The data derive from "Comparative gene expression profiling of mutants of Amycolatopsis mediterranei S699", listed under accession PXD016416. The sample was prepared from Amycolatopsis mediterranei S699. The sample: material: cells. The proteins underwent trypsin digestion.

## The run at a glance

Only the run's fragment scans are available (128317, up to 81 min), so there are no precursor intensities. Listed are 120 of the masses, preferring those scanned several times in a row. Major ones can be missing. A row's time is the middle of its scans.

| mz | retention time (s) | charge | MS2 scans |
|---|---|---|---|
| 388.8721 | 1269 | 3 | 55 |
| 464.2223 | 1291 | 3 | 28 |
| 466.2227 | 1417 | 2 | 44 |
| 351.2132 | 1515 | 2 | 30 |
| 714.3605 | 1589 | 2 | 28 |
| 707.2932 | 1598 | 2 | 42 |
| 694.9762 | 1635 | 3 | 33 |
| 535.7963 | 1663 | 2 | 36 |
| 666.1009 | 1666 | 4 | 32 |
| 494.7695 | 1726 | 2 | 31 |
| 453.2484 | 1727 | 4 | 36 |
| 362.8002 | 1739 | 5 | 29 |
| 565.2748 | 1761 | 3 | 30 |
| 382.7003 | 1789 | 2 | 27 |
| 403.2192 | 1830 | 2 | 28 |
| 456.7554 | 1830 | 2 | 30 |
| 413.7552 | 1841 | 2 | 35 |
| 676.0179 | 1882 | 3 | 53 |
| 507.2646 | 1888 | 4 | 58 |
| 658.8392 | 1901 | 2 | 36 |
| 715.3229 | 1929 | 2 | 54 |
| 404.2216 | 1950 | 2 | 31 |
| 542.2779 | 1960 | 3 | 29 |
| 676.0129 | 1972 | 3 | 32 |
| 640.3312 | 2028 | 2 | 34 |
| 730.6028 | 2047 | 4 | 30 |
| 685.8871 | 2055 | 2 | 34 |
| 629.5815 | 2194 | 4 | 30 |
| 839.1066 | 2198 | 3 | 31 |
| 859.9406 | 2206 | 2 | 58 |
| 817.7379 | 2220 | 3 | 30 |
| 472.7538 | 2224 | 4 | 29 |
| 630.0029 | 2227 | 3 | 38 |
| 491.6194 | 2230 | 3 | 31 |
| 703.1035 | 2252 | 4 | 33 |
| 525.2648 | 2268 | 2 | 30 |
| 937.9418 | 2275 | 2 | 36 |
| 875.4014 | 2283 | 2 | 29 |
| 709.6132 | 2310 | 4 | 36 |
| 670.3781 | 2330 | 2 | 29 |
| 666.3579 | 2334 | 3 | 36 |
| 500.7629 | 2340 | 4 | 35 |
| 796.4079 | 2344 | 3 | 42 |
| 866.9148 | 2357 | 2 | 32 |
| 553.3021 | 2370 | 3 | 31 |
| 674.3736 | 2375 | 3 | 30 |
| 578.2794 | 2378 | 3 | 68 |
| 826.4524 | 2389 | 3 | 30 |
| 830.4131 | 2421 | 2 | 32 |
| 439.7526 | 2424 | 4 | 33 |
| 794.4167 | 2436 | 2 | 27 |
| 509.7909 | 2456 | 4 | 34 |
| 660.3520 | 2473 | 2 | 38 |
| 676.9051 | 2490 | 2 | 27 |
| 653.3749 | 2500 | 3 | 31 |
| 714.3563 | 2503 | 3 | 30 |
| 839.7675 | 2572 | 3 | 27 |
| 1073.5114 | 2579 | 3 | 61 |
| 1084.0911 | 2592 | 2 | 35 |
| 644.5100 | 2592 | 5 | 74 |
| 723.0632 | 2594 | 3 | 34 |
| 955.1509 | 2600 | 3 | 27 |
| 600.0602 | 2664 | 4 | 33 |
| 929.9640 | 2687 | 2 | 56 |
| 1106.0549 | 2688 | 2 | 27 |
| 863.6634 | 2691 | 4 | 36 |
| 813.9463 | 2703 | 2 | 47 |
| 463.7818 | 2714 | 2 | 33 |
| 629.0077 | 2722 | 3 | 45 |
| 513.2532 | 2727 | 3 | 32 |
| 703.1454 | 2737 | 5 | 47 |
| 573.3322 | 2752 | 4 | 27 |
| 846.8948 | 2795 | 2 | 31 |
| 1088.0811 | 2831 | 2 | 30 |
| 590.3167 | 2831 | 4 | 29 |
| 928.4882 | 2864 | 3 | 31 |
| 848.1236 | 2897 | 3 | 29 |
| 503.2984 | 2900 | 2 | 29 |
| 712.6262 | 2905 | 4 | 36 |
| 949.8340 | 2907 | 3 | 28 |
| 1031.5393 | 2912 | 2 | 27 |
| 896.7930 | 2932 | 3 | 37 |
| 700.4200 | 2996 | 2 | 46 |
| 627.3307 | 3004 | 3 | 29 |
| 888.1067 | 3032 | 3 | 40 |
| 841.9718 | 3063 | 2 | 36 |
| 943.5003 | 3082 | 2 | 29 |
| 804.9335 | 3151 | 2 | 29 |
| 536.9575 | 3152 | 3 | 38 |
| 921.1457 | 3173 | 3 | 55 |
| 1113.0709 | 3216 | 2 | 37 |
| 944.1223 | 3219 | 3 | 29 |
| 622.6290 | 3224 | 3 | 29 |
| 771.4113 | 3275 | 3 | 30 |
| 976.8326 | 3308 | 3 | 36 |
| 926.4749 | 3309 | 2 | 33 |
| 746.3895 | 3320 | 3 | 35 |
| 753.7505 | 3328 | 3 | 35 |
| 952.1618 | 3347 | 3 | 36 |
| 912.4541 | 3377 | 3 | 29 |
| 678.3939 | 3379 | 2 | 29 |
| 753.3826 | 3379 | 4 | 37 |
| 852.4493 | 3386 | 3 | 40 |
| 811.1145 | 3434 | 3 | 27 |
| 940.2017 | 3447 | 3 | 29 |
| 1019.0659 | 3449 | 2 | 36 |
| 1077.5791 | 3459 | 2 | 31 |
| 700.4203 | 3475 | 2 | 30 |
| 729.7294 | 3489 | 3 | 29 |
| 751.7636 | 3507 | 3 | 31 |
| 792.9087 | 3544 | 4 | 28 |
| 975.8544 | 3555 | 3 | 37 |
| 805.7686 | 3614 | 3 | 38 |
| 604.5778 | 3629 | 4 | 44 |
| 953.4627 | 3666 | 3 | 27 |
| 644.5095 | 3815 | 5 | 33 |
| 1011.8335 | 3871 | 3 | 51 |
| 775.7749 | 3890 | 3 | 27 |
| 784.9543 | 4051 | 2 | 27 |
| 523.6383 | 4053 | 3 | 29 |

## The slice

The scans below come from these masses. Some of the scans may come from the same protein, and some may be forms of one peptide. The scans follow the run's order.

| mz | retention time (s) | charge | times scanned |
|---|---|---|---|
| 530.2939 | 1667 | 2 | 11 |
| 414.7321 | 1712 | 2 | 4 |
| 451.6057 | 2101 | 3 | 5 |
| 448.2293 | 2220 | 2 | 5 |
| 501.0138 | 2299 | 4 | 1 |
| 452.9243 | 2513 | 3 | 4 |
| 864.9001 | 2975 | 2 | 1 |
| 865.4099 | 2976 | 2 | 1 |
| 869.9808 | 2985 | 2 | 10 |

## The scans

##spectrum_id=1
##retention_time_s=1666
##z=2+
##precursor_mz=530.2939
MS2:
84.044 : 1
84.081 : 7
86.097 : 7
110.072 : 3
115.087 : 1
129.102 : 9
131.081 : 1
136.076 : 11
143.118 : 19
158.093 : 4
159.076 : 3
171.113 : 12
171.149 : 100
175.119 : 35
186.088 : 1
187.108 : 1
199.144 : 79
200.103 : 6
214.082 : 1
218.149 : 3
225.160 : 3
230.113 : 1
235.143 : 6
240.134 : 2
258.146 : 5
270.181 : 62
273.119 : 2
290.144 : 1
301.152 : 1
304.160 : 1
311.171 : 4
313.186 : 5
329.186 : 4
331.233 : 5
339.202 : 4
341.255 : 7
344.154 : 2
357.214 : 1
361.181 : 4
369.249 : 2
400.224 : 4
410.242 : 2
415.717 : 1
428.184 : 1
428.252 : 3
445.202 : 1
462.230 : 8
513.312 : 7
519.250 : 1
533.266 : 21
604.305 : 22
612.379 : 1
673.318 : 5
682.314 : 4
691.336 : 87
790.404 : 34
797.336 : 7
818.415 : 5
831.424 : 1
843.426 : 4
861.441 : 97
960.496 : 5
Top candidate: VVAVSAATADR (0.99)
Source protein: Glycosyl transferase (RAM_38015, A0A9R0P4E5)
Peak identities: 175.119 = y1, 290.144 = y2, 361.181 = y3, 462.230 = y4, 533.266 = y5, 604.305 = y6, 691.336 = y7, 790.404 = y8, 861.441 = y9, 199.144 = b2, 270.181 = b3, 369.249 = b4, 158.093 = y1-17, 273.119 = y2-17, 344.154 = y3-17, 445.202 = y4-17, 843.426 = y9-18, 171.149 = a2, 341.255 = a4, 131.081 = SA-28 internal, 143.118 = VA-28 internal, 159.076 = SA internal, 171.113 = VA internal, 187.108 = VS internal, 230.113 = SAA internal, 240.134 = AVS-18 internal, 258.146 = AVS internal, 357.214 = VAVS internal

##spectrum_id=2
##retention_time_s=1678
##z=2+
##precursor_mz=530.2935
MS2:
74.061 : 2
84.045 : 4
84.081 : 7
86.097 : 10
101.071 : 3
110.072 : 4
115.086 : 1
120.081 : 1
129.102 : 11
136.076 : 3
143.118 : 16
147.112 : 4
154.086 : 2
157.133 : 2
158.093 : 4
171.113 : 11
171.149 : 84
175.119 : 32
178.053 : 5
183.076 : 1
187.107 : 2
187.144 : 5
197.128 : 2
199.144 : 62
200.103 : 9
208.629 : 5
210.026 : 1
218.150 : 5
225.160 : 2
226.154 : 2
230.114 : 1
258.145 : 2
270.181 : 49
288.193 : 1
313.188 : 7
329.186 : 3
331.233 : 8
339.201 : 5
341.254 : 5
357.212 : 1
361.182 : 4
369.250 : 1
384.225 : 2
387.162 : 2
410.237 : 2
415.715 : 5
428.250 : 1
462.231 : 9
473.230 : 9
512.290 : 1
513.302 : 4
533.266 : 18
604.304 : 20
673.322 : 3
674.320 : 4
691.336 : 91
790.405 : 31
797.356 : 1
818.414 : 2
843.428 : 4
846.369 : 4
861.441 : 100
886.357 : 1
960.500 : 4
Same precursor as scan 1 and at about the same time. Shared peaks include scan 1's y1, y3, y4, y5, y6, y7, y8 and y9.
Top candidate: VVAVSAATADR (0.99)
Source protein: Glycosyl transferase (RAM_38015, A0A9R0P4E5)
Peak identities: 175.119 = y1, 361.182 = y3, 462.231 = y4, 533.266 = y5, 604.304 = y6, 691.336 = y7, 790.405 = y8, 861.441 = y9, 199.144 = b2, 270.181 = b3, 369.250 = b4, 158.093 = y1-17, 673.322 = y7-18, 843.428 = y9-18, 171.149 = a2, 341.254 = a4, 143.118 = VA-28 internal, 171.113 = VA internal, 187.107 = VS internal, 230.114 = SAA internal, 258.145 = AVS internal, 357.212 = VAVS internal, 74.061 = immonium T

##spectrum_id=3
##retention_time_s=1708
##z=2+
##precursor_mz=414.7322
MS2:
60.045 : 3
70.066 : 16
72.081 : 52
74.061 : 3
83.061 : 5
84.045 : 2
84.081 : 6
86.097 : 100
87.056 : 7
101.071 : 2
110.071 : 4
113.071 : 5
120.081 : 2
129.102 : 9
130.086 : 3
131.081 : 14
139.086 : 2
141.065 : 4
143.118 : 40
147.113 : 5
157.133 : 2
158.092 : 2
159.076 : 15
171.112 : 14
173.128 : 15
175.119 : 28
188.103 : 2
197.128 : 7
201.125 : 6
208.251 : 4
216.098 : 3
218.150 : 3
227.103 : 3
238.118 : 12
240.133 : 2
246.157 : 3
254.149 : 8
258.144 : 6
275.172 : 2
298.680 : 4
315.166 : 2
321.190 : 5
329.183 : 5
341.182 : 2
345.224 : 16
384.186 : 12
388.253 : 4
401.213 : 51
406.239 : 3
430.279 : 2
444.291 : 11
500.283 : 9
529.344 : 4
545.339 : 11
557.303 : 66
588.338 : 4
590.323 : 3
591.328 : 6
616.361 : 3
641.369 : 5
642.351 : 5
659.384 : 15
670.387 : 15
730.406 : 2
Top candidate: ASLGVPER (0.99)
Source protein: Glycosyl transferase (RAM_38015, A0A9R0P4E5)
Peak identities: 175.119 = y1, 401.213 = y3, 500.283 = y4, 557.303 = y5, 670.387 = y6, 159.076 = b2, 329.183 = b4, 158.092 = y1-17, 384.186 = y3-17, 141.065 = b2-18, 254.149 = b3-18, 131.081 = a2, 197.128 = VP internal, 227.103 = PE internal, 240.133 = SLG-18 internal, 258.144 = SLG internal, 60.045 = immonium S, 70.066 = immonium P, 72.081 = immonium V, 84.045 = immonium E-18, 86.097 = immonium L/I
Probable co-eluting peptide: GLNTVVAR (2+), giving 171.112 = b2, 246.157 = y2, 345.224 = y3, 444.291 = y4, 545.339 = y5, 659.384 = y6

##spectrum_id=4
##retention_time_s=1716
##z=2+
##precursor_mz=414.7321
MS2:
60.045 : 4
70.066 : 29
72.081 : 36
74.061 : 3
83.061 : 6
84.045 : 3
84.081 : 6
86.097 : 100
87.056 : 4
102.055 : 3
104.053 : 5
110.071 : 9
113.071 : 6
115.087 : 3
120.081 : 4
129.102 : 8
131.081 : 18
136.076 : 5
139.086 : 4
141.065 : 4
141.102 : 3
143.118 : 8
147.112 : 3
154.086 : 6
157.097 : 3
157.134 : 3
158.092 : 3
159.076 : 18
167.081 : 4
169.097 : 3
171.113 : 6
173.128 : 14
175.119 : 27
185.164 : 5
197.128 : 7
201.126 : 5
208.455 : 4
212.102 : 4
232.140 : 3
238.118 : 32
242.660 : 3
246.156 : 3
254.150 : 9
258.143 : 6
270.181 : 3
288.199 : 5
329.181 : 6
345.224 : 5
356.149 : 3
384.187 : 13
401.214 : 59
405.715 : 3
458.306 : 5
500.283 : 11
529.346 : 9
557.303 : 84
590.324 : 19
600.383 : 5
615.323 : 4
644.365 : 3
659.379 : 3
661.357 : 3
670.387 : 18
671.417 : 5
The same precursor as scan 3 and at about the same time. The peaks in common include scan 3's b2, b4, y1, y3, y4, y5 and y6.
Top candidate: ASLGVPER (0.99)
Source protein: Glycosyl transferase (RAM_38015, A0A9R0P4E5)
Peak identities: 175.119 = y1, 401.214 = y3, 500.283 = y4, 557.303 = y5, 670.387 = y6, 159.076 = b2, 329.181 = b4, 158.092 = y1-17, 384.187 = y3-17, 141.065 = b2-18, 254.150 = b3-18, 131.081 = a2, 129.102 = GV-28 internal, 143.118 = LG-28 internal, 157.097 = GV internal, 171.113 = LG internal, 197.128 = VP internal, 258.143 = SLG internal, 270.181 = LGV internal, 60.045 = immonium S, 70.066 = immonium P, 72.081 = immonium V, 84.045 = immonium E-18, 86.097 = immonium L/I, 102.055 = immonium E

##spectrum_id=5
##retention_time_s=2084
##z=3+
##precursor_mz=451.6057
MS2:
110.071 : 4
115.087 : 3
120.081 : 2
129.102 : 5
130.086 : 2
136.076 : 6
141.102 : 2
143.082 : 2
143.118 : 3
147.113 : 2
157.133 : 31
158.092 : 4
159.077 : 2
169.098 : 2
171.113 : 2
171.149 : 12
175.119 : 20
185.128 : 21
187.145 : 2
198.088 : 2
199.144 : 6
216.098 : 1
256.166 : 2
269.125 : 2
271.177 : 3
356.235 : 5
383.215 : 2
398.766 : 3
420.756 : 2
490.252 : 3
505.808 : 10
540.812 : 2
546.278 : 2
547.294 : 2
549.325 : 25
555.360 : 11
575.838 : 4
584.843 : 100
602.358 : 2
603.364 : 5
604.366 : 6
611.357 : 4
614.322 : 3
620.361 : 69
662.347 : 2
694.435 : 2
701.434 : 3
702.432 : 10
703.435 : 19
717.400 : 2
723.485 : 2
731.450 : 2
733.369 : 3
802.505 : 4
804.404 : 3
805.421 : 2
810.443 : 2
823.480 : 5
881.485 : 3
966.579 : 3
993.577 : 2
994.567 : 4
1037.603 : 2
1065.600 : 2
Top candidate: LAASGLERPAVIR (0.99)
Source protein: Glycosyl transferase (RAM_38015, A0A9R0P4E5)
Peak identities: 175.119 = y1, 555.360 = y5, 356.235 = y6^2+, 420.756 = y7^2+, 505.808 = y9^2+, 549.325 = y10^2+, 584.843 = y11^2+, 620.361 = y12^2+, 185.128 = b2, 256.166 = b3, 1065.600 = b11, 158.092 = y1-17, 271.177 = y2-17, 694.435 = y6-17, 823.480 = y7-17, 993.577 = y9-17, 540.812 = y10-17^2+, 575.838 = y11-18^2+, 611.357 = y12-18^2+, 157.133 = a2, 1037.603 = a11, 115.087 = AA-28 internal, 141.102 = PA-28 internal, 143.082 = AA internal, 143.118 = GL-28 internal, 159.077 = AS internal, 169.098 = PA internal, 171.113 = GL internal, 198.088 = ASG-18 internal, 216.098 = ASG internal

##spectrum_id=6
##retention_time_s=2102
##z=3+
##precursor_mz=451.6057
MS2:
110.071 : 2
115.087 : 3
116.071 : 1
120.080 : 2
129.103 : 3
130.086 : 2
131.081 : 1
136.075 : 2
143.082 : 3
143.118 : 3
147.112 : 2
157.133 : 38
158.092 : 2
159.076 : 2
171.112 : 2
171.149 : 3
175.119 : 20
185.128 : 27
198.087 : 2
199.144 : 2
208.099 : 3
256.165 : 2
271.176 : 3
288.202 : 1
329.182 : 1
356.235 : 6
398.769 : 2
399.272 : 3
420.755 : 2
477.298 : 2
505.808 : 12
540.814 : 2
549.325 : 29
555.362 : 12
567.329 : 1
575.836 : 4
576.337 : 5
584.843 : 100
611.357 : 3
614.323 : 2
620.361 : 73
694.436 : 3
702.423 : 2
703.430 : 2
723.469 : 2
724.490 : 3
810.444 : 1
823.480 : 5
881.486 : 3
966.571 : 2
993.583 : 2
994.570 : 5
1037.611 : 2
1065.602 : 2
Same precursor as scan 5 and at about the same time. Recurring here: that scan's y1, y5, y6^2+, y7^2+, y9^2+, y10^2+, y11^2+ and y12^2+.
Top candidate: LAASGLERPAVIR (0.99)
Source protein: Glycosyl transferase (RAM_38015, A0A9R0P4E5)
Peak identities: 175.119 = y1, 288.202 = y2, 555.362 = y5, 356.235 = y6^2+, 420.755 = y7^2+, 477.298 = y8^2+, 505.808 = y9^2+, 549.325 = y10^2+, 584.843 = y11^2+, 620.361 = y12^2+, 185.128 = b2, 256.165 = b3, 1065.602 = b11, 158.092 = y1-17, 271.176 = y2-17, 694.436 = y6-17, 823.480 = y7-17, 993.583 = y9-17, 540.814 = y10-17^2+, 575.836 = y11-18^2+, 611.357 = y12-18^2+, 157.133 = a2, 1037.611 = a11, 115.087 = AA-28 internal, 131.081 = AS-28 internal, 143.082 = AA internal, 143.118 = GL-28 internal, 159.076 = AS internal, 171.112 = GL internal, 329.182 = ASGL internal, 576.337 = y11-18^2+ 13C

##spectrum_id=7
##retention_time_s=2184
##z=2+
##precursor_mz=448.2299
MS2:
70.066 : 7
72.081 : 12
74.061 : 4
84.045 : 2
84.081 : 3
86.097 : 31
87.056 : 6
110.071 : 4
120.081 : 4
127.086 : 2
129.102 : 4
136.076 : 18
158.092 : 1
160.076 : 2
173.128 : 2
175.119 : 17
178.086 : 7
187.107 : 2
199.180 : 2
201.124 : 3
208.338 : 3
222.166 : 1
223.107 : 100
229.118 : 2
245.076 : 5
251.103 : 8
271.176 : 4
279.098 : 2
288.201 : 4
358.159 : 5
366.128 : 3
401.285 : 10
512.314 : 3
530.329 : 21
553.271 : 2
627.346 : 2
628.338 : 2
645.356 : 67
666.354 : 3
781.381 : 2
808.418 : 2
Top candidate: SYDELLR (0.99)
Source protein: Glycosyl transferase (RAM_38015, A0A9R0P4E5)
Peak identities: 175.119 = y1, 288.201 = y2, 401.285 = y3, 530.329 = y4, 645.356 = y5, 808.418 = y6, 251.103 = b2, 366.128 = b3, 158.092 = y1-17, 271.176 = y2-17, 512.314 = y4-18, 627.346 = y5-18, 223.107 = a2, 245.076 = DE internal, 279.098 = YD internal, 358.159 = DEL internal, 84.045 = immonium E-18, 86.097 = immonium L/I, 136.076 = immonium Y

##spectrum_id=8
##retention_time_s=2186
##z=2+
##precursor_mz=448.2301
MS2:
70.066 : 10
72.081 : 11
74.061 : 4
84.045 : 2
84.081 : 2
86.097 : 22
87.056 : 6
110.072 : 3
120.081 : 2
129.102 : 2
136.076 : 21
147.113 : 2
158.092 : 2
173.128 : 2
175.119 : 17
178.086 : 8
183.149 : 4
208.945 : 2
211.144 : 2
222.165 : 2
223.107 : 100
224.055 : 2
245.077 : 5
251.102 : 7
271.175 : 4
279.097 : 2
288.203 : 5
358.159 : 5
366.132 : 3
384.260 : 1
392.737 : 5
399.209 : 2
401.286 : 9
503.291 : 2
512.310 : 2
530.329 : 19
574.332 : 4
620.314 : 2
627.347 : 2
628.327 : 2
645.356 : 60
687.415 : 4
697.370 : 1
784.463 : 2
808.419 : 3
The same precursor as scan 7 and at about the same time. Shared peaks include scan 7's b2, b3, y1, y2, y3, y4, y5 and y6.
Top candidate: SYDELLR (0.99)
Source protein: Glycosyl transferase (RAM_38015, A0A9R0P4E5)
Peak identities: 175.119 = y1, 288.203 = y2, 401.286 = y3, 530.329 = y4, 645.356 = y5, 808.419 = y6, 251.102 = b2, 366.132 = b3, 158.092 = y1-17, 271.175 = y2-17, 384.260 = y3-17, 627.347 = y5-18, 628.327 = y5-17, 223.107 = a2, 245.077 = DE internal, 279.097 = YD internal, 358.159 = DEL internal, 84.045 = immonium E-18, 86.097 = immonium L/I, 136.076 = immonium Y

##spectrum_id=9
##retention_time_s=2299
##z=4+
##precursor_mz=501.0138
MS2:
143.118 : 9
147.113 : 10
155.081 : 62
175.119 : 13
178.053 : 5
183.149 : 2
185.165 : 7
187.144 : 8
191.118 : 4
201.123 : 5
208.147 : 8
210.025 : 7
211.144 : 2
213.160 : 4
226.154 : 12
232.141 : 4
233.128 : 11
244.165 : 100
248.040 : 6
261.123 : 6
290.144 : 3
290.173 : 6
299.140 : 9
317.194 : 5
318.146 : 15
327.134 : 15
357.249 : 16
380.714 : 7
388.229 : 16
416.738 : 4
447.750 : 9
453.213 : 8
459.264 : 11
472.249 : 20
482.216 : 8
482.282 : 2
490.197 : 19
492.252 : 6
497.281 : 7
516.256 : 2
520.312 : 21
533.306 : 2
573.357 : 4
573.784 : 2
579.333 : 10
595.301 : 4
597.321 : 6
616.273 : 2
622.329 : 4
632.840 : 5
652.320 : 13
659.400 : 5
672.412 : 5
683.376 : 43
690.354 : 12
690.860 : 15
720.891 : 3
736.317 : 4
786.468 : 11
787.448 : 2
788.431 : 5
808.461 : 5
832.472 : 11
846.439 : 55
Top candidate: RPVTVFHGVAEADYAAAAR (0.99)
Source protein: Glycosyl transferase (RAM_38015, A0A9R0P4E5)
Peak identities: 175.119 = y1, 317.194 = y3, 388.229 = y4, 459.264 = y5, 622.329 = y6, 447.750 = b8^2+, 497.281 = b9^2+, 597.321 = b11^2+, 632.840 = b12^2+, 690.354 = b13^2+, 573.784 = y12-18^2+, 683.376 = b6-17, 690.860 = b13^2+ 13C

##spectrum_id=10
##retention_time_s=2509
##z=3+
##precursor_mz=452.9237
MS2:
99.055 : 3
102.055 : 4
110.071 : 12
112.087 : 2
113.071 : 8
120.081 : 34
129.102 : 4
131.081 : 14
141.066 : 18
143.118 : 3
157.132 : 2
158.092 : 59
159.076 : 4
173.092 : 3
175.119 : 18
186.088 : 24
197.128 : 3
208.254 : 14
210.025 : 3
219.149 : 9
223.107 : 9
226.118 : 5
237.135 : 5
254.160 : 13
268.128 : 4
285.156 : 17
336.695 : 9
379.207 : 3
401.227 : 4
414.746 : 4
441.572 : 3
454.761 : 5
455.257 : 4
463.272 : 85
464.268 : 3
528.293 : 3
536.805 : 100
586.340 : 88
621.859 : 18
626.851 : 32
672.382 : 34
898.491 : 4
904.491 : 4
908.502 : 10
Top candidate: NAVFPRPPVFGR (0.99)
Source protein: Glycosyl transferase (RAM_38015, A0A9R0P4E5)
Peak identities: 175.119 = y1, 379.207 = y3, 672.382 = y6, 336.695 = y6^2+, 414.746 = y7^2+, 463.272 = y8^2+, 536.805 = y9^2+, 586.340 = y10^2+, 621.859 = y11^2+, 186.088 = b2, 285.156 = b3, 908.502 = y8-17, 454.761 = y8-17^2+, 528.293 = y9-17^2+, 268.128 = b3-17, 158.092 = a2, 197.128 = PV internal, 254.160 = PR internal, 401.227 = FPR internal, 112.087 = immonium R-17, 120.081 = immonium F

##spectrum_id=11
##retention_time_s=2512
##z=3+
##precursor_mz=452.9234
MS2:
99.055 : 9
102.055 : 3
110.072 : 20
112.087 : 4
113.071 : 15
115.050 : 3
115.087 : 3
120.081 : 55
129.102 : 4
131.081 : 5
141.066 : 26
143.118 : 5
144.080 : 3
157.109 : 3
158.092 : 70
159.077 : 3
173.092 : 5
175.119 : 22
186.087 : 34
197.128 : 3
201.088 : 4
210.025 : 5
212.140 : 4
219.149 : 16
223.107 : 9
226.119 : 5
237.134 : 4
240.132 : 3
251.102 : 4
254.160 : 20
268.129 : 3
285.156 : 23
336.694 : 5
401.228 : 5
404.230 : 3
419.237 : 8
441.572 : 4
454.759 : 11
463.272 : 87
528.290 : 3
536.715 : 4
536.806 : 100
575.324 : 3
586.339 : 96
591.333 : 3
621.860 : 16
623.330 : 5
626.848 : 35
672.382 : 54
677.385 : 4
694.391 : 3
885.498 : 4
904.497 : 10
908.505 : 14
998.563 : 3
The same precursor as scan 10 and at about the same time. Recurring here: scan 10's b3, y1, y6, y6^2+, y8^2+, y9^2+, y10^2+ and y11^2+.
Top candidate: NAVFPRPPVFGR (0.99)
Source protein: Glycosyl transferase (RAM_38015, A0A9R0P4E5)
Peak identities: 175.119 = y1, 575.324 = y5, 672.382 = y6, 336.694 = y6^2+, 463.272 = y8^2+, 536.806 = y9^2+, 586.339 = y10^2+, 621.860 = y11^2+, 186.087 = b2, 285.156 = b3, 157.109 = y1-18, 908.505 = y8-17, 454.759 = y8-17^2+, 528.290 = y9-17^2+, 268.129 = b3-17, 158.092 = a2, 197.128 = PV internal, 254.160 = PR internal, 401.228 = FPR internal, 112.087 = immonium R-17, 120.081 = immonium F

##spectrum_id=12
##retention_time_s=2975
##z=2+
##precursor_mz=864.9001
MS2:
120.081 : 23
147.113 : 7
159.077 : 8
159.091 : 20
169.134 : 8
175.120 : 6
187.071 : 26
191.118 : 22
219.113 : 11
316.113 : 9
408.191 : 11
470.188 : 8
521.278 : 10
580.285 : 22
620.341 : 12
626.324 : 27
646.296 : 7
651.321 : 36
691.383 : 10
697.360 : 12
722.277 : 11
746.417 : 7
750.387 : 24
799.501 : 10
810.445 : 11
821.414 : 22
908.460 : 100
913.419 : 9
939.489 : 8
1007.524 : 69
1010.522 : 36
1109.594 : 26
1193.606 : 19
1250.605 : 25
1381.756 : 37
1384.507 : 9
Top candidate: GEEYGWVSAVAGSGGFR (0.99)
Source protein: Glycosyl transferase (RAM_38015, A0A9R0P4E5)
Peak identities: 175.120 = y1, 580.285 = y6, 651.321 = y7, 750.387 = y8, 821.414 = y9, 908.460 = y10, 1007.524 = y11, 1193.606 = y12, 187.071 = b2, 316.113 = b3, 722.277 = b6, 159.077 = a2, 120.081 = immonium F, 159.091 = immonium W

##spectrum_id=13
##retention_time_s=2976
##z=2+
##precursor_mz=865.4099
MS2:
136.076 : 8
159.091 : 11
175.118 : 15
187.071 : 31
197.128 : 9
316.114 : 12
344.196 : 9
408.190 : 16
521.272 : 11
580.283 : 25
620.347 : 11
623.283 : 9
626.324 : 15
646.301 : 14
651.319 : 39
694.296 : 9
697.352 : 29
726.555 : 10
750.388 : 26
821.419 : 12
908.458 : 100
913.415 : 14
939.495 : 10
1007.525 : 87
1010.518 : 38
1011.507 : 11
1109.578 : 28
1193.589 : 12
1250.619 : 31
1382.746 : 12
Top candidate: GEEYGWVSAVAGSGGFR at M+1 (0.90)
Source protein: Glycosyl transferase (RAM_38015, A0A9R0P4E5)
Peak identities: 175.118 = y1, 580.283 = y6, 651.319 = y7, 750.388 = y8, 821.419 = y9, 908.458 = y10, 1007.525 = y11, 1250.619 = y13, 187.071 = b2, 316.114 = b3, 136.076 = immonium Y, 159.091 = immonium W

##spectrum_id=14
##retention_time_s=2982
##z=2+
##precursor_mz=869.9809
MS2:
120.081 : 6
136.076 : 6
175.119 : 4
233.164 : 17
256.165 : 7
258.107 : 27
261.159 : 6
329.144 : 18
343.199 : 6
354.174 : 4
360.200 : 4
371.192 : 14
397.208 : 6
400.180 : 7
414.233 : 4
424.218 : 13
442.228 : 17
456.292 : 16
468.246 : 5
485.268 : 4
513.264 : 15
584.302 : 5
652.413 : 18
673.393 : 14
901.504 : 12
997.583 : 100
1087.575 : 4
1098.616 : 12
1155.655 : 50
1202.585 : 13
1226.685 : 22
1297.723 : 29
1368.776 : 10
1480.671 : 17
Top candidate: ADALAAAGTPTFPVPLAR (0.99)
Source protein: Glycosyl transferase (RAM_38015, A0A9R0P4E5)
Peak identities: 175.119 = y1, 456.292 = y4, 652.413 = y6, 997.583 = y9, 1098.616 = y10, 1155.655 = y11, 1226.685 = y12, 1297.723 = y13, 258.107 = b3, 371.192 = b4, 442.228 = b5, 513.264 = b6, 584.302 = b7, 424.218 = b5-18, 343.199 = a4, 414.233 = a5, 485.268 = a6, 256.165 = ALA internal, 120.081 = immonium F

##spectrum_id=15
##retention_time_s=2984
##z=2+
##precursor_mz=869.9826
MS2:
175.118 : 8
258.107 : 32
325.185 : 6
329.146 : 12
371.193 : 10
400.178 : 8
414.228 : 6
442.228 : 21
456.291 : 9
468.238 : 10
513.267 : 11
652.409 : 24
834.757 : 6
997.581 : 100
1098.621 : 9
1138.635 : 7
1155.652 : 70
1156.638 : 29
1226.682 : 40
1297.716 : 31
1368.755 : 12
Same precursor as scan 14 and at about the same time. Shared peaks include that scan's y1, y4, y6, y9, y10, y11, y12 and y13.
Top candidate: ADALAAAGTPTFPVPLAR (0.99)
Source protein: Glycosyl transferase (RAM_38015, A0A9R0P4E5)
Peak identities: 175.118 = y1, 456.291 = y4, 652.409 = y6, 997.581 = y9, 1098.621 = y10, 1155.652 = y11, 1226.682 = y12, 1297.716 = y13, 1368.755 = y14, 258.107 = b3, 371.193 = b4, 442.228 = b5, 513.267 = b6, 1138.635 = y11-17

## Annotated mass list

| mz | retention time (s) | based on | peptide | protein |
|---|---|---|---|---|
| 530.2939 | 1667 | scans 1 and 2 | VVAVSAATADR | Glycosyl transferase (A0A9R0P4E5) |
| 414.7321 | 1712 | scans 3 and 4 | ASLGVPER | Glycosyl transferase (A0A9R0P4E5) |
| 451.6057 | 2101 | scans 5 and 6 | LAASGLERPAVIR | Glycosyl transferase (A0A9R0P4E5) |
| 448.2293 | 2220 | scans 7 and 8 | SYDELLR | Glycosyl transferase (A0A9R0P4E5) |
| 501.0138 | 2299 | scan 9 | RPVTVFHGVAEADYAAAAR | Glycosyl transferase (A0A9R0P4E5) |
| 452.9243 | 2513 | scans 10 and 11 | NAVFPRPPVFGR | Glycosyl transferase (A0A9R0P4E5) |
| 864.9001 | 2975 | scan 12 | GEEYGWVSAVAGSGGFR | Glycosyl transferase (A0A9R0P4E5) |
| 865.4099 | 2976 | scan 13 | GEEYGWVSAVAGSGGFR at M+1 | Glycosyl transferase (A0A9R0P4E5) |
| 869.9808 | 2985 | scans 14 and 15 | ADALAAAGTPTFPVPLAR | Glycosyl transferase (A0A9R0P4E5) |

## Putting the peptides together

- Scans 1, 2, 3, 4, 5, 6, 7, 8, 9, 10, 11, 12, 13, 14 and 15: 8 peptides of Glycosyl transferase (RAM_38015, A0A9R0P4E5). These scans cover residues 8-42, 87-105, 114-149, 154-161 and 323-329 of its 332 residues.